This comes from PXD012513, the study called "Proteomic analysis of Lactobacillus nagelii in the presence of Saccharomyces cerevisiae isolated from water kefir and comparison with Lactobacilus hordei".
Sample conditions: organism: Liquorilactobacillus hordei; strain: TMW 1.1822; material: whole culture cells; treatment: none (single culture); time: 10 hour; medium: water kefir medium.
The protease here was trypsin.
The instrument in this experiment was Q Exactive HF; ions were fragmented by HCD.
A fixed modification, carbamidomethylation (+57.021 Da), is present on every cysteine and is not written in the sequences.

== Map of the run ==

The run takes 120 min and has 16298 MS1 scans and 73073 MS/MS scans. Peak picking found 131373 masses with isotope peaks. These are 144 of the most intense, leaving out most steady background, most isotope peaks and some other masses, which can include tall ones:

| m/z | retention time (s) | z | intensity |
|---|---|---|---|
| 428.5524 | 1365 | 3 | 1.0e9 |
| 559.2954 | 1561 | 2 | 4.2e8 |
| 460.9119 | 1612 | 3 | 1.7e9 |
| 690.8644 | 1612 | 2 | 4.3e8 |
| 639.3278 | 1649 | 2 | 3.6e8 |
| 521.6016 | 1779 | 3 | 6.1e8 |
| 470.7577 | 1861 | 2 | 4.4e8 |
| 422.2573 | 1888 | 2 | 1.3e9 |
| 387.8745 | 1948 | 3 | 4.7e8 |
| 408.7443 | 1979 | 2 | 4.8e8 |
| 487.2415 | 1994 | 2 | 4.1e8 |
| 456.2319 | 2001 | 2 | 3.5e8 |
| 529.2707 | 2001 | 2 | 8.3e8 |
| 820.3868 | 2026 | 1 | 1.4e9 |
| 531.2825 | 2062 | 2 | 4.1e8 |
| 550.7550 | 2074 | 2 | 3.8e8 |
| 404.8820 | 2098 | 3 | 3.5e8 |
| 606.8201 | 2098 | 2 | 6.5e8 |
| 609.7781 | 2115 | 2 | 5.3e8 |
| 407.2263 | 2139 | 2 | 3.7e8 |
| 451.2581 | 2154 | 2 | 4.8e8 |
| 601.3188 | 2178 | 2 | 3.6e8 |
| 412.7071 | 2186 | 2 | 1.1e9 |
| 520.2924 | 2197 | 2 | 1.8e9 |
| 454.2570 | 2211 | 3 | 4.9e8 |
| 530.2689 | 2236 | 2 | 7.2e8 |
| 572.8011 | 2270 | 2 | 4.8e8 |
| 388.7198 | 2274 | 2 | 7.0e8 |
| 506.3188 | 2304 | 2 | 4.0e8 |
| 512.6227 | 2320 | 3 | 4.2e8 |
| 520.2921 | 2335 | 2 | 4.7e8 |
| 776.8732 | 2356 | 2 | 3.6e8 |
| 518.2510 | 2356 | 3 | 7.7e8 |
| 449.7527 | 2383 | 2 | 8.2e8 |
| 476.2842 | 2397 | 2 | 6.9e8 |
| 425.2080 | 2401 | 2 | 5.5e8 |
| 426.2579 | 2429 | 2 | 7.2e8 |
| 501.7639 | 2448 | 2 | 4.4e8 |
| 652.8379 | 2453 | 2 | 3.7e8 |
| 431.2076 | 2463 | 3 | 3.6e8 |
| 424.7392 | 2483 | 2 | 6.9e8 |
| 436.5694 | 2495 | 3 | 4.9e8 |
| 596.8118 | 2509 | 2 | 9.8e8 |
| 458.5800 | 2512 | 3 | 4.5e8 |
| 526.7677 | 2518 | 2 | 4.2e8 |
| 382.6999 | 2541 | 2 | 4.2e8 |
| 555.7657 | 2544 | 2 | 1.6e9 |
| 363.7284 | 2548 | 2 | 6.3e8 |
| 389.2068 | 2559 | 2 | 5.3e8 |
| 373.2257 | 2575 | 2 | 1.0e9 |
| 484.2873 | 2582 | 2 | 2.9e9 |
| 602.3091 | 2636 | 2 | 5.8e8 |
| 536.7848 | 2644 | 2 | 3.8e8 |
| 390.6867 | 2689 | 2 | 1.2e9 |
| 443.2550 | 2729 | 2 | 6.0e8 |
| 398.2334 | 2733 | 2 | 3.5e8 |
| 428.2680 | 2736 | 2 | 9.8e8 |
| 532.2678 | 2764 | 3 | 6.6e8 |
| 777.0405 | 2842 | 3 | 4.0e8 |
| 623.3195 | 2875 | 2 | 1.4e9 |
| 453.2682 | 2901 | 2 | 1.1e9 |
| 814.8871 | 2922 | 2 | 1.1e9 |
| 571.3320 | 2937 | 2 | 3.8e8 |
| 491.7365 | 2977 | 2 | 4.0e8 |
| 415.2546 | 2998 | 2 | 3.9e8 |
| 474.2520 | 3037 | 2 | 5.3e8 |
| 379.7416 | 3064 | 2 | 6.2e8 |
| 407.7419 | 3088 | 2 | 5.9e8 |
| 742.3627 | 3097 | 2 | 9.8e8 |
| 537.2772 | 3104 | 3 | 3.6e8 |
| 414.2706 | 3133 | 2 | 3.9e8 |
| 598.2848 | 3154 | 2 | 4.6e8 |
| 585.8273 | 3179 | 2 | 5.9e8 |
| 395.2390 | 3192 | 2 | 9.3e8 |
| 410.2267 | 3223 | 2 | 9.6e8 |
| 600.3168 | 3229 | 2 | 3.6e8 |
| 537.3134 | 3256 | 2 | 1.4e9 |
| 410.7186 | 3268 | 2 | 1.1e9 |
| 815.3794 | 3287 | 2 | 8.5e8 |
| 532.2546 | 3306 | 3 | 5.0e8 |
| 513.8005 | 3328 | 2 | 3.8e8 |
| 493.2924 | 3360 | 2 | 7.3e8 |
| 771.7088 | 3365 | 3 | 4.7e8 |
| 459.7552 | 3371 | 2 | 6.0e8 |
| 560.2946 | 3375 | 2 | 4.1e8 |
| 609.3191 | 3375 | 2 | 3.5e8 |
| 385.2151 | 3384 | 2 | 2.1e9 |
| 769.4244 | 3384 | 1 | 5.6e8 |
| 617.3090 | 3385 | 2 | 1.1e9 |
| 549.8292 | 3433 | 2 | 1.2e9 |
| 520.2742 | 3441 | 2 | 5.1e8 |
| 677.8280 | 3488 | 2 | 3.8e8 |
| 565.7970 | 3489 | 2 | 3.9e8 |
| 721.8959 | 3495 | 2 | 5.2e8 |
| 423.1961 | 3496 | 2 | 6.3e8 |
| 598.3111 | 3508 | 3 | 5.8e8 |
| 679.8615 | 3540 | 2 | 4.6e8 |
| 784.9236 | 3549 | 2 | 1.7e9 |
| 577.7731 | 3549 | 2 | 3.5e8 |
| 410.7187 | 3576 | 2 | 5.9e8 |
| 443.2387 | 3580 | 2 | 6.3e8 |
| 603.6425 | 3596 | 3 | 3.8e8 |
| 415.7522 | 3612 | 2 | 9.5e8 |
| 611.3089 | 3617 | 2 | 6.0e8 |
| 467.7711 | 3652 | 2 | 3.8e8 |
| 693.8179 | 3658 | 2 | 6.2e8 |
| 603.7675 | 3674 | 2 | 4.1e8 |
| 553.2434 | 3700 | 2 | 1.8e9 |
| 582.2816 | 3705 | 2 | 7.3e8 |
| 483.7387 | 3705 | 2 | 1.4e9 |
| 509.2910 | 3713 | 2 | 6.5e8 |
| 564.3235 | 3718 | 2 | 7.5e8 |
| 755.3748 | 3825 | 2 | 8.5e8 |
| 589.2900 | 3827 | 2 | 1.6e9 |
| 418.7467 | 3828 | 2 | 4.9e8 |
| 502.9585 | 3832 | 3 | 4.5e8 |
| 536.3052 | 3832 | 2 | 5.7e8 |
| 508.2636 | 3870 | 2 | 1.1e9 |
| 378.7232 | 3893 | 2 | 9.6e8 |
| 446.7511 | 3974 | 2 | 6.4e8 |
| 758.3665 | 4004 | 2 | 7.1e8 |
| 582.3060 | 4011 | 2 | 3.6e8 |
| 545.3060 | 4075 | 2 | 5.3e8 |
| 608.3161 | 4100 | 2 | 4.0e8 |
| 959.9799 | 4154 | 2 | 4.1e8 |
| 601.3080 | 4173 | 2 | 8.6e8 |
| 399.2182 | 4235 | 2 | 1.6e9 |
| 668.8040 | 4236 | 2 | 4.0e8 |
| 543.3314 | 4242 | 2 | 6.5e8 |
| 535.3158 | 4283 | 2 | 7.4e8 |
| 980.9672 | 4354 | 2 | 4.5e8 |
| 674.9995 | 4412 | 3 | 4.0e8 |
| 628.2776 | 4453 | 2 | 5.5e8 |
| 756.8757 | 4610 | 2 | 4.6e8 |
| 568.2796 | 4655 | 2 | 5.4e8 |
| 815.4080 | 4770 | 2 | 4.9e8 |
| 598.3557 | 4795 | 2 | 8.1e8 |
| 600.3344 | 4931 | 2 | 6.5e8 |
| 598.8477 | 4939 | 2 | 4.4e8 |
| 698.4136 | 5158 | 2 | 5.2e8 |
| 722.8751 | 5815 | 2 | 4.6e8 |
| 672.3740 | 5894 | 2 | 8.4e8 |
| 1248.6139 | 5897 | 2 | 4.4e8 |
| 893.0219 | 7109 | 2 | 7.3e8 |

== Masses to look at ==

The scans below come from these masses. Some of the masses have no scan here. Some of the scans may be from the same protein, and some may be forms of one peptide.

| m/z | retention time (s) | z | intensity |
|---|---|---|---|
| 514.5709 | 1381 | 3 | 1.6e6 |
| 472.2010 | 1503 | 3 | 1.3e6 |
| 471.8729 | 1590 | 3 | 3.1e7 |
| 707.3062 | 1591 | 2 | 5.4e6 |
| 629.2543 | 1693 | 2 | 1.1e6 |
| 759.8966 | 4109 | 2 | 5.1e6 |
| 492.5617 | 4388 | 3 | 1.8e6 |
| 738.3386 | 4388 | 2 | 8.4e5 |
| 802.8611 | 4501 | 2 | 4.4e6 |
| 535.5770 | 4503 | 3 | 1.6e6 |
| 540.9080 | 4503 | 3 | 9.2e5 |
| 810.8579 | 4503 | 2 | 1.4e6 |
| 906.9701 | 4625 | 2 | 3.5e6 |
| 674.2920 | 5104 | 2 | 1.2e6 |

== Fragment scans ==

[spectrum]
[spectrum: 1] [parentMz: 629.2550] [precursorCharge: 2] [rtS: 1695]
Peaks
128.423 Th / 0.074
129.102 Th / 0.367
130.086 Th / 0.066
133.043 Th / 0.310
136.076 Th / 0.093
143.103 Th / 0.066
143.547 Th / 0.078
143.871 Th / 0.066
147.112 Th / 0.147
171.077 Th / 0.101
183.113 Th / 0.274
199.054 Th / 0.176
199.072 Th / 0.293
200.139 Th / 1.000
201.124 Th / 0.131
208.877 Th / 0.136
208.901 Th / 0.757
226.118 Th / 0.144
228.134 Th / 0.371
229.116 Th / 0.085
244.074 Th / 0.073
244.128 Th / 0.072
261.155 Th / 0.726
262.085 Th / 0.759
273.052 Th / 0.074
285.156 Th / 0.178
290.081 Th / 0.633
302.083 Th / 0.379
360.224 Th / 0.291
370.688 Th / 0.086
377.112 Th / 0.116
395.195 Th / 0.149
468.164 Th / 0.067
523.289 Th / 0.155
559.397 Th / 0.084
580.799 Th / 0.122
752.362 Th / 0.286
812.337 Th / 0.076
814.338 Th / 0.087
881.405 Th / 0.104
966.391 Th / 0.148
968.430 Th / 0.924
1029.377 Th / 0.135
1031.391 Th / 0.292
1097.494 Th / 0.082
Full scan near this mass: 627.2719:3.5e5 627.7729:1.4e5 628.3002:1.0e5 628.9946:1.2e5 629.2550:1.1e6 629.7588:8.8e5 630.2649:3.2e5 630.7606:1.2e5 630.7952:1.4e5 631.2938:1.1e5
ID: CESENDYVNK [confident]
Source protein: Proline iminopeptidase (BSQ49_01000, A0A3Q8CXV6, Liquorilactobacillus hordei)
Peak assignments: 147.112 [y(1)] | 261.155 [y(2)] | 360.224 [y(3)] | 523.289 [y(4)] | 752.362 [y(6)] | 881.405 [y(7)] | 968.430 [y(8)] | 1097.494 [y(9)] | 290.081 [b(2)] | 377.112 [b(3)] | 129.102 [y(1)-H2O] | 130.086 [y(1)-NH3] | 244.128 [y(2)-NH3] | 133.043 [a(1)] | 262.085 [a(2)] | 136.076 [Imm-Y]

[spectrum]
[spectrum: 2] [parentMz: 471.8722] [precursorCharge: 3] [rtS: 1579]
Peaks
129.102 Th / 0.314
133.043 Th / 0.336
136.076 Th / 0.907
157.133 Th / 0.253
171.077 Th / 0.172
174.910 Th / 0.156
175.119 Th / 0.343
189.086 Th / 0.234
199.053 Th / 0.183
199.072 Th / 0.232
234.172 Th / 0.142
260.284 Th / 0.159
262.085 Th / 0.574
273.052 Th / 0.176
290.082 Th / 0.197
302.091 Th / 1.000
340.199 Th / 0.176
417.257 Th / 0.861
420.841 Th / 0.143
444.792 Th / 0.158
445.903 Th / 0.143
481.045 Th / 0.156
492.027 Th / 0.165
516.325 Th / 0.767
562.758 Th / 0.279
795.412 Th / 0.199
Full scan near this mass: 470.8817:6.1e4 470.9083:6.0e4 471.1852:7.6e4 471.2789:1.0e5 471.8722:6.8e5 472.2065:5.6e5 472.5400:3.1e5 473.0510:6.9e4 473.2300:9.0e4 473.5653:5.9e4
Compared with scan 1, the neutral mass is about 156.10 Da heavier. Shared peaks include scan 1's b(2). Shifted by that mass: scan 1's y(2) to 417.257 (y(3) here), y(3) to 516.325 (y(4) here).
ID: CESENDYVNKR [confident]
Source protein: Proline iminopeptidase (BSQ49_01000, A0A3Q8CXV6, Liquorilactobacillus hordei)
Peak assignments: 175.119 [y(1)] | 417.257 [y(3)] | 516.325 [y(4)] | 340.199 [y(5)^2] | 290.082 [b(2)] | 133.043 [a(1)] | 262.085 [a(2)] | 136.076 [Imm-Y]

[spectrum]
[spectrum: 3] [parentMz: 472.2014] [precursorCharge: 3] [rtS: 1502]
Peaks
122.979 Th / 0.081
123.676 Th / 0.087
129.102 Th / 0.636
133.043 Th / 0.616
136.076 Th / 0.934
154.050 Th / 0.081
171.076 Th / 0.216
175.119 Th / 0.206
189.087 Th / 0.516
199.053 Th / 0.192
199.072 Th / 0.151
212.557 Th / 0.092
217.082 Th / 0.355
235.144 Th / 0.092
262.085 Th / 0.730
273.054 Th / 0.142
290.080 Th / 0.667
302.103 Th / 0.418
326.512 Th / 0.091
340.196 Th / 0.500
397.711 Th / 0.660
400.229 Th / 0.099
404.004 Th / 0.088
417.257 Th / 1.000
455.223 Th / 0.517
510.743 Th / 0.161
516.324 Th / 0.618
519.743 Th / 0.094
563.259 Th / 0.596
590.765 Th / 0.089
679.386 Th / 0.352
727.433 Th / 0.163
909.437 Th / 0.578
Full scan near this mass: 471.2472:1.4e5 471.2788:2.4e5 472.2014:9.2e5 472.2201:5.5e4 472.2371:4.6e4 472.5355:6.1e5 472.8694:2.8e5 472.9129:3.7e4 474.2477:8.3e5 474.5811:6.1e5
Relative to scan 2, the neutral mass is about 0.99 Da heavier. Shared peaks include that scan's b(2), y(1), y(3), y(4) and y(5)^2.
ID: CESEN[+0.9840]DYVNKR [confident]
Source protein: Proline iminopeptidase (BSQ49_01000, A0A3Q8CXV6, Liquorilactobacillus hordei)
Peak assignments: 175.119 [y(1)] | 417.257 [y(3)] | 516.324 [y(4)] | 679.386 [y(5)] | 340.196 [y(5)^2] | 397.711 [y(6)^2] | 909.437 [y(7)] | 455.223 [y(7)^2] | 519.743 [y(8)^2] | 563.259 [y(9)^2] | 290.080 [b(2)] | 400.229 [y(3)-NH3] | 510.743 [y(8)-H2O^2] | 133.043 [a(1)] | 262.085 [a(2)] | 189.087 [internal ES-CO] | 199.072 [internal ES-H2O] | 217.082 [internal ES] | 136.076 [Imm-Y]

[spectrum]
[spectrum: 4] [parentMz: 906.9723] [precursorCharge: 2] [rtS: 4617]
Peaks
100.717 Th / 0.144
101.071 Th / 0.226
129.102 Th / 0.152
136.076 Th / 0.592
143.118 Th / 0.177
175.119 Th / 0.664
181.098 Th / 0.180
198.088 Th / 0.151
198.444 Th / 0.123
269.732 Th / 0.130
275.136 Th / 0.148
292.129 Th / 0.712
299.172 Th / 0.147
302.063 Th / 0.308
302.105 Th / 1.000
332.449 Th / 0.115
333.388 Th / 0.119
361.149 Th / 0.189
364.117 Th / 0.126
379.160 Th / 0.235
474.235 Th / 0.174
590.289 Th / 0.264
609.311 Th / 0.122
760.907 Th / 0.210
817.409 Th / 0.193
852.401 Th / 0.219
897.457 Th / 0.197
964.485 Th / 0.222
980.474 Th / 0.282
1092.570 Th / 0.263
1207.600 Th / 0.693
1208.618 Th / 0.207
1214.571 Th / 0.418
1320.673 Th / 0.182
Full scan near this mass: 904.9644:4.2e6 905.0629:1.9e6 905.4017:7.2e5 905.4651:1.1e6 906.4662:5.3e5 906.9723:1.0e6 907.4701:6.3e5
ID: YQSLIDKLNQGYVDR with an M+1 precursor [confident]
Source protein: Proline iminopeptidase (BSQ49_01000, A0A3Q8CXV6, Liquorilactobacillus hordei)
Peak assignments: 175.119 [y(1)] | 964.485 [y(8)] | 1092.570 [y(9)] | 1207.600 [y(10)] | 760.907 [y(13)^2] | 292.129 [b(2)] | 379.160 [b(3)] | 361.149 [b(3)-H2O] | 474.235 [b(4)-H2O] | 897.457 [p-H2O^2] | 101.071 [Imm-Q] | 136.076 [Imm-Y]

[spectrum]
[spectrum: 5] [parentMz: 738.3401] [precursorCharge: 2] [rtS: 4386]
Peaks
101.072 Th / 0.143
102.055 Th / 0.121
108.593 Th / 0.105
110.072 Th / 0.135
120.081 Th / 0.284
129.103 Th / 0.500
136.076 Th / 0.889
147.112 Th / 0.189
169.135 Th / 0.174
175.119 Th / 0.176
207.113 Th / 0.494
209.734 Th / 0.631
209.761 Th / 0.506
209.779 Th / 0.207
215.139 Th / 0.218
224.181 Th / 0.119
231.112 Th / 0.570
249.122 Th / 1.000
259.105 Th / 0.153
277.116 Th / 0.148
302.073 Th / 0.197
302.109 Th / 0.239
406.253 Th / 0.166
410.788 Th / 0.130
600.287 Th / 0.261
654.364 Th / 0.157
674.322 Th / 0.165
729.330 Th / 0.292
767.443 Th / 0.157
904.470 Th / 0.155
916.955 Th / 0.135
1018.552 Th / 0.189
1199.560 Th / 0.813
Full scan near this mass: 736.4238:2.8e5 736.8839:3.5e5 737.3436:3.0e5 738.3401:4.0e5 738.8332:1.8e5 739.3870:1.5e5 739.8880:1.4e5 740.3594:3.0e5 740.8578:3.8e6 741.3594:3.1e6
ID: EFSDDDLTFMKK [probable]
Source protein: Proline iminopeptidase (BSQ49_01000, A0A3Q8CXV6, Liquorilactobacillus hordei)
Peak assignments: 147.112 [y(1)] | 406.253 [y(3)] | 654.364 [y(5)] | 767.443 [y(6)] | 1199.560 [y(10)] | 600.287 [y(10)^2] | 277.116 [b(2)] | 129.103 [y(1)-H2O] | 259.105 [b(2)-H2O] | 102.055 [a(1)] | 249.122 [a(2)] | 729.330 [p-H2O^2] | 120.081 [Imm-F]

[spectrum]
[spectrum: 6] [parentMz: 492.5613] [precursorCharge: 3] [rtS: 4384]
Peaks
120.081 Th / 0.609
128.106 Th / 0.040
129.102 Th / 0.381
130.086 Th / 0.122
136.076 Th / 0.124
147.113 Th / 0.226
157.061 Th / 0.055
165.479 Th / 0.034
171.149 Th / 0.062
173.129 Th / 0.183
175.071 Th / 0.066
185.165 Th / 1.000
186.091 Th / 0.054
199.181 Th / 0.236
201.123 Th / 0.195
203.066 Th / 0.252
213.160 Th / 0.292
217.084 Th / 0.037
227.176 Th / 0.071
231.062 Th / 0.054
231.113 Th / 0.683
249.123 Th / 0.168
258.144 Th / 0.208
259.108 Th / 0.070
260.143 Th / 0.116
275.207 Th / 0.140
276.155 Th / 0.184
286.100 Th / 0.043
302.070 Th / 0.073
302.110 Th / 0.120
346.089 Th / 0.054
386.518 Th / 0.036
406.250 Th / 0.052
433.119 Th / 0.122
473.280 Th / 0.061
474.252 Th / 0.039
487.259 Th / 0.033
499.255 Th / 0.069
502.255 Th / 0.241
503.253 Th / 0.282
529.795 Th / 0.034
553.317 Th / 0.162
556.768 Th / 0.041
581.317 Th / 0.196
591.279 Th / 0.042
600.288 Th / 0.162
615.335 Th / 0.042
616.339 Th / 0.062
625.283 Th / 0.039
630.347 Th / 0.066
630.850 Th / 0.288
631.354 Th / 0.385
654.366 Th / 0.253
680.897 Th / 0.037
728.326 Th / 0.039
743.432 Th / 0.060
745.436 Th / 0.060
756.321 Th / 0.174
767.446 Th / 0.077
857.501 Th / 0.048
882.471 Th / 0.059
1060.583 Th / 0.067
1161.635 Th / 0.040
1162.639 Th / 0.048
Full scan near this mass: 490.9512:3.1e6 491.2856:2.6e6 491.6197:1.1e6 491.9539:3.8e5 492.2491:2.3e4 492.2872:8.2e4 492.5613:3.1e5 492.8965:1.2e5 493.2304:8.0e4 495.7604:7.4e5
The same neutral mass as scan 5, in a different charge state and at about the same time. Recurring here: that scan's y(1), y(3), y(5), y(6) and y(10)^2.
ID: EFSDDDLTFMKK [confident]
Source protein: Proline iminopeptidase (BSQ49_01000, A0A3Q8CXV6, Liquorilactobacillus hordei)
Peak assignments: 147.113 [y(1)] | 275.207 [y(2)] | 406.250 [y(3)] | 553.317 [y(4)] | 654.366 [y(5)] | 767.446 [y(6)] | 882.471 [y(7)] | 499.255 [y(8)^2] | 556.768 [y(9)^2] | 600.288 [y(10)^2] | 129.102 [y(1)-H2O] | 130.086 [y(1)-NH3] | 591.279 [y(10)-H2O^2] | 259.108 [b(2)-H2O] | 249.123 [a(2)] | 346.089 [internal DDD] | 433.119 [internal SDDD] | 120.081 [Imm-F]

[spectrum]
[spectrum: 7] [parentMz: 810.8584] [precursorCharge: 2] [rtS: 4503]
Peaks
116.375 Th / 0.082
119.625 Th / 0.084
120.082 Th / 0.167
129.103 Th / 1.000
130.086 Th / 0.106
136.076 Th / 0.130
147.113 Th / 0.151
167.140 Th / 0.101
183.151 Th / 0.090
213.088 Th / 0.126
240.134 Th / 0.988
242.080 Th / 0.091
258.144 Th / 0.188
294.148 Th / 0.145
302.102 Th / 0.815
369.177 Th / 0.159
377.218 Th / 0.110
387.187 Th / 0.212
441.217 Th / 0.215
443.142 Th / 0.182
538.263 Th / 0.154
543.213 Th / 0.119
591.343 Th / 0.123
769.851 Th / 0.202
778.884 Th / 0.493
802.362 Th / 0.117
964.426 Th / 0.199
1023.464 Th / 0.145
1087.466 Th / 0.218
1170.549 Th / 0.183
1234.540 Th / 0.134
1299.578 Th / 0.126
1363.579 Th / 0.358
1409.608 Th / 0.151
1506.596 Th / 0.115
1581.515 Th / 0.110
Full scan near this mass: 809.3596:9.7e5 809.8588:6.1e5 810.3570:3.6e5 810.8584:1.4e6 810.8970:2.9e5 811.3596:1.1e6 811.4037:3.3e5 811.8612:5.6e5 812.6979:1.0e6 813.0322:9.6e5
ID: EKEFSDDDLTFM[+15.9949]K [confident]
Source protein: Proline iminopeptidase (BSQ49_01000, A0A3Q8CXV6, Liquorilactobacillus hordei)
Peak assignments: 147.113 [y(1)] | 294.148 [y(2)] | 441.217 [y(3)] | 1087.466 [y(9)] | 1234.540 [y(10)] | 1363.579 [y(11)] | 258.144 [b(2)] | 387.187 [b(3)] | 129.103 [y(1)-H2O] | 130.086 [y(1)-NH3] | 377.218 [y(3)-CH4SO] | 1023.464 [y(9)-CH4SO] | 1299.578 [y(11)-CH4SO] | 240.134 [b(2)-H2O] | 369.177 [b(3)-H2O] | 120.082 [Imm-F]

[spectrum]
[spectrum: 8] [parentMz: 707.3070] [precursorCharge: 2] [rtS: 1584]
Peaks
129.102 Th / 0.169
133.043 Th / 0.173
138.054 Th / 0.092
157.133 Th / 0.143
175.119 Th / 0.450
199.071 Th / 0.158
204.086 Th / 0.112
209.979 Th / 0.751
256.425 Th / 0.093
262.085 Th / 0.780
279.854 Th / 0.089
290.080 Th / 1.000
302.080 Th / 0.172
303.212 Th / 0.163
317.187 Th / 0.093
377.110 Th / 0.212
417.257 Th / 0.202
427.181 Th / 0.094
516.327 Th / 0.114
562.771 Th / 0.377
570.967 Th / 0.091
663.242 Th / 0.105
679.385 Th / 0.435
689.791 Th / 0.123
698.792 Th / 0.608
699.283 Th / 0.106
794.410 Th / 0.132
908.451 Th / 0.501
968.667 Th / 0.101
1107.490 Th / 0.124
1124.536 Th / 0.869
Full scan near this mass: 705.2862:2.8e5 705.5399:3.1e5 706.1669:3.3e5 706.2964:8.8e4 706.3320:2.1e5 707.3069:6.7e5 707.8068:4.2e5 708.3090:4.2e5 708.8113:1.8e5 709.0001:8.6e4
The same neutral mass as scan 2, at another charge and at about the same time. The peaks in common include scan 2's b(2), y(1), y(3) and y(4).
ID: CESENDYVNKR [confident]
Source protein: Proline iminopeptidase (BSQ49_01000, A0A3Q8CXV6, Liquorilactobacillus hordei)
Peak assignments: 175.119 [y(1)] | 303.212 [y(2)] | 417.257 [y(3)] | 516.327 [y(4)] | 679.385 [y(5)] | 794.410 [y(6)] | 908.451 [y(7)] | 1124.536 [y(9)] | 562.771 [y(9)^2] | 290.080 [b(2)] | 377.110 [b(3)] | 1107.490 [y(9)-NH3] | 133.043 [a(1)] | 262.085 [a(2)] | 698.792 [p-NH3^2]

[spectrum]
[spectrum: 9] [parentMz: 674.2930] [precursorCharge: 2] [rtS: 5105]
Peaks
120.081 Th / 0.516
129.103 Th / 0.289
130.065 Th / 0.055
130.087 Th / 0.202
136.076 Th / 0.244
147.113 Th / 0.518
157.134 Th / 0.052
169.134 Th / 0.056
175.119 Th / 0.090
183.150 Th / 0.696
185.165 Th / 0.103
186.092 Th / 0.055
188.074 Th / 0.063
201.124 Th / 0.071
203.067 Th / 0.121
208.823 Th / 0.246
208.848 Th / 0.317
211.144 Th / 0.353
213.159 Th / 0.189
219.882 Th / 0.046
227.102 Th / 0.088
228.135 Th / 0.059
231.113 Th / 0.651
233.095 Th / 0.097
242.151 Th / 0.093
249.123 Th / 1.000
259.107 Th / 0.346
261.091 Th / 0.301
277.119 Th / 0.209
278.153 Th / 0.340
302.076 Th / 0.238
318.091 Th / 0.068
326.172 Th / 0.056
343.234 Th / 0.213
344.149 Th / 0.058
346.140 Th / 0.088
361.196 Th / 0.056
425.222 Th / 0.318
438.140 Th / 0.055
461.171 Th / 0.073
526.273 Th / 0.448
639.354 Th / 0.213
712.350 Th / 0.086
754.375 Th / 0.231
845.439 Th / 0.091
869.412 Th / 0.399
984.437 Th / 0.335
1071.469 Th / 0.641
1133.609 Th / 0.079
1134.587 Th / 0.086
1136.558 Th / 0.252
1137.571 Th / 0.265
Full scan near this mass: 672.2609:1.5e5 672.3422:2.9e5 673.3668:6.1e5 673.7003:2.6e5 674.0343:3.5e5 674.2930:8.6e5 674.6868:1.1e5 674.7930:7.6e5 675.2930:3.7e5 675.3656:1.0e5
Relative to scan 6, this peptide measures about 128.09 Da lighter. Recurring here: that scan's y(1). Moved by the same mass: scan 6's y(3) to 278.153 (y(2) here), y(4) to 425.222 (y(3) here), y(5) to 526.273 (y(4) here), y(6) to 639.354 (y(5) here), y(7) to 754.375 (y(6) here).
ID: EFSDDDLTFMK [confident]
Source protein: Proline iminopeptidase (BSQ49_01000, A0A3Q8CXV6, Liquorilactobacillus hordei)
Peak assignments: 147.113 [y(1)] | 278.153 [y(2)] | 425.222 [y(3)] | 526.273 [y(4)] | 639.354 [y(5)] | 754.375 [y(6)] | 869.412 [y(7)] | 984.437 [y(8)] | 1071.469 [y(9)] | 277.119 [b(2)] | 129.103 [y(1)-H2O] | 130.087 [y(1)-NH3] | 259.107 [b(2)-H2O] | 346.140 [b(3)-H2O] | 461.171 [b(4)-H2O] | 249.123 [a(2)] | 203.067 [internal SD] | 318.091 [internal SDD] | 120.081 [Imm-F]

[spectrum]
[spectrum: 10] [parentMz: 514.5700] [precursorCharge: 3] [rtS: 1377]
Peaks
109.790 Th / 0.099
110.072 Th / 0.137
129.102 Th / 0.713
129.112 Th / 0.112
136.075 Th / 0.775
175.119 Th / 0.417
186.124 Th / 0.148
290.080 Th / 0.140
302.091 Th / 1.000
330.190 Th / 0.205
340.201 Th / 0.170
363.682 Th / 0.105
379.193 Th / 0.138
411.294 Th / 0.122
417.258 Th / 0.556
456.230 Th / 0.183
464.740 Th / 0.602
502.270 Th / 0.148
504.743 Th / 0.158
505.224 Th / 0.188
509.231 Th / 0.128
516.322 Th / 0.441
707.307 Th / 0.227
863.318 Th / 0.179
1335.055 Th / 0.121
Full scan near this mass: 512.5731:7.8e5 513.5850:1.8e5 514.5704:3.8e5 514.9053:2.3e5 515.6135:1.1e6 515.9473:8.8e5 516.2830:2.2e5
Compared with scan 8, the neutral mass is about 128.09 Da heavier. The peaks in common include that scan's y(1), y(3) and y(4).
ID: KCESENDYVNKR [probable]
Source protein: Proline iminopeptidase (BSQ49_01000, A0A3Q8CXV6, Liquorilactobacillus hordei)
Peak assignments: 175.119 [y(1)] | 417.258 [y(3)] | 516.322 [y(4)] | 340.201 [y(5)^2] | 707.307 [y(11)^2] | 863.318 [b(7)] | 129.112 [Imm-R] | 136.075 [Imm-Y]

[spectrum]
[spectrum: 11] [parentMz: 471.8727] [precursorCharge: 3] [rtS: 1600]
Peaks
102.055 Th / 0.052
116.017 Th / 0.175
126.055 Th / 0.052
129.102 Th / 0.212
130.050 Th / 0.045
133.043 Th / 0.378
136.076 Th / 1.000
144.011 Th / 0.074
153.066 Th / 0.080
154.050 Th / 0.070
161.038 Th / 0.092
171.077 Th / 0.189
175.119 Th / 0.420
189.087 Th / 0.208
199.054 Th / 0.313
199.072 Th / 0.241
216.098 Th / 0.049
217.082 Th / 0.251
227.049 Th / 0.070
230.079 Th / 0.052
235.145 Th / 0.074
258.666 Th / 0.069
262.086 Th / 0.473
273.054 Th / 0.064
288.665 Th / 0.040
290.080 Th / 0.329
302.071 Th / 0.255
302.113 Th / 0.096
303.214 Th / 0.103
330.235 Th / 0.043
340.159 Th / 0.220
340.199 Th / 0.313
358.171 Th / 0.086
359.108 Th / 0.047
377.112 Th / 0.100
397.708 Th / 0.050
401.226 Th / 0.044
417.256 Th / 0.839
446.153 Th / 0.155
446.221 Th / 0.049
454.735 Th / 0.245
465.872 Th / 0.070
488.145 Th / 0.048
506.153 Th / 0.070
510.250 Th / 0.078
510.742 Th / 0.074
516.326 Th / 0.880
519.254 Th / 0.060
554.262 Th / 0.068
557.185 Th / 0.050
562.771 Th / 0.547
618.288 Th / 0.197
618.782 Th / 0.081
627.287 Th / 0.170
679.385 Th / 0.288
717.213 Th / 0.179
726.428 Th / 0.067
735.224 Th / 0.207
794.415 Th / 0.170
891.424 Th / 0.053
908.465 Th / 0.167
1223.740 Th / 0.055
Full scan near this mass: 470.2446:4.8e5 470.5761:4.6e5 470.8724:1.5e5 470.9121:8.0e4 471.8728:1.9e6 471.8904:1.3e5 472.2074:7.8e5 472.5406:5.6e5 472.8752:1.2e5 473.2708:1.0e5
The same precursor as scan 2 and at about the same time. The peaks in common include scan 2's b(2), y(1), y(3), y(4) and y(5)^2.
ID: CESENDYVNKR [confident]
Source protein: Proline iminopeptidase (BSQ49_01000, A0A3Q8CXV6, Liquorilactobacillus hordei)
Peak assignments: 175.119 [y(1)] | 303.214 [y(2)] | 417.256 [y(3)] | 516.326 [y(4)] | 258.666 [y(4)^2] | 679.385 [y(5)] | 340.199 [y(5)^2] | 794.415 [y(6)] | 397.708 [y(6)^2] | 908.465 [y(7)] | 454.735 [y(7)^2] | 519.254 [y(8)^2] | 562.771 [y(9)^2] | 627.287 [y(10)^2] | 290.080 [b(2)] | 377.112 [b(3)] | 506.153 [b(4)] | 735.224 [b(6)] | 891.424 [y(7)-NH3] | 446.221 [y(7)-NH3^2] | 510.250 [y(8)-H2O^2] | 510.742 [y(8)-NH3^2] | 554.262 [y(9)-NH3^2] | 618.288 [y(10)-H2O^2] | 618.782 [y(10)-NH3^2] | 488.145 [b(4)-H2O] | 717.213 [b(6)-H2O] | 133.043 [a(1)] | 262.086 [a(2)] | 465.872 [p-H2O^3] | 189.087 [internal ES-CO] | 199.072 [internal ES-H2O] | 217.082 [internal ES] | 230.079 [internal ND] | 446.153 [internal SEND] | 102.055 [Imm-E] | 136.076 [Imm-Y]

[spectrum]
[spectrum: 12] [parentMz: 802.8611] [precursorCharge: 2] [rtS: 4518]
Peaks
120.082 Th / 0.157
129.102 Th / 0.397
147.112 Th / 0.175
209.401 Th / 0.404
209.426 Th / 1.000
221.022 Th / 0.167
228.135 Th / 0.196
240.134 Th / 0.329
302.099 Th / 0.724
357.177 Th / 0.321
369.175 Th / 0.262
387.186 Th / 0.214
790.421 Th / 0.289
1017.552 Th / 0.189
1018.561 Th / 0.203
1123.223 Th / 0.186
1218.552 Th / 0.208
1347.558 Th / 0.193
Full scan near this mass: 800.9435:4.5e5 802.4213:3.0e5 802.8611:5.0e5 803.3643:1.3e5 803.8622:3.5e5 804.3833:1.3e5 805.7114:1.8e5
Compared with scan 7, the neutral mass is about 15.99 Da lighter. Recurring here: scan 7's b(3) and y(1). Shifted by that mass: that scan's y(10) to 1218.552, y(11) to 1347.558.
ID: EKEFSDDDLTFMK [probable]
Source protein: Proline iminopeptidase (BSQ49_01000, A0A3Q8CXV6, Liquorilactobacillus hordei)
Peak assignments: 147.112 [y(1)] | 1218.552 [y(10)] | 1347.558 [y(11)] | 387.186 [b(3)] | 129.102 [y(1)-H2O] | 240.134 [b(2)-H2O] | 369.175 [b(3)-H2O] | 120.082 [Imm-F]

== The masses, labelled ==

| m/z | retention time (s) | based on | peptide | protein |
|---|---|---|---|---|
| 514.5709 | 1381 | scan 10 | KCESENDYVNKR | Proline iminopeptidase (A0A3Q8CXV6) |
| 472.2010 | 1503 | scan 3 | CESEN[+0.9840]DYVNKR | Proline iminopeptidase (A0A3Q8CXV6) |
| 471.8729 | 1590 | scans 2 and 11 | CESENDYVNKR | Proline iminopeptidase (A0A3Q8CXV6) |
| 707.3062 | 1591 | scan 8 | CESENDYVNKR | Proline iminopeptidase (A0A3Q8CXV6) |
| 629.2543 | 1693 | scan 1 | CESENDYVNK | Proline iminopeptidase (A0A3Q8CXV6) |
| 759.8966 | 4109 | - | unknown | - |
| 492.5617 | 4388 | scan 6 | EFSDDDLTFMKK | Proline iminopeptidase (A0A3Q8CXV6) |
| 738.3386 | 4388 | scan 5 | EFSDDDLTFMKK | Proline iminopeptidase (A0A3Q8CXV6) |
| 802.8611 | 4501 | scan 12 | EKEFSDDDLTFMK | Proline iminopeptidase (A0A3Q8CXV6) |
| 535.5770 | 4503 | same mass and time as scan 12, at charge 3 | EKEFSDDDLTFMK | Proline iminopeptidase (A0A3Q8CXV6) |
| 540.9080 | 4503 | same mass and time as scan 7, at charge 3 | EKEFSDDDLTFM[+15.9949]K | Proline iminopeptidase (A0A3Q8CXV6) |
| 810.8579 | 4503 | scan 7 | EKEFSDDDLTFM[+15.9949]K | Proline iminopeptidase (A0A3Q8CXV6) |
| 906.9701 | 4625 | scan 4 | YQSLIDKLNQGYVDR with an M+1 precursor | Proline iminopeptidase (A0A3Q8CXV6) |
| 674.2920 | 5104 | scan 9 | EFSDDDLTFMK | Proline iminopeptidase (A0A3Q8CXV6) |

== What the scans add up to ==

- Scans 1, 2, 3, 4, 5, 6, 7, 8, 9, 10, 11 and 12: 7 peptides of Proline iminopeptidase (BSQ49_01000, A0A3Q8CXV6, Liquorilactobacillus hordei). These scans cover residues 150-189 of its 304 residues.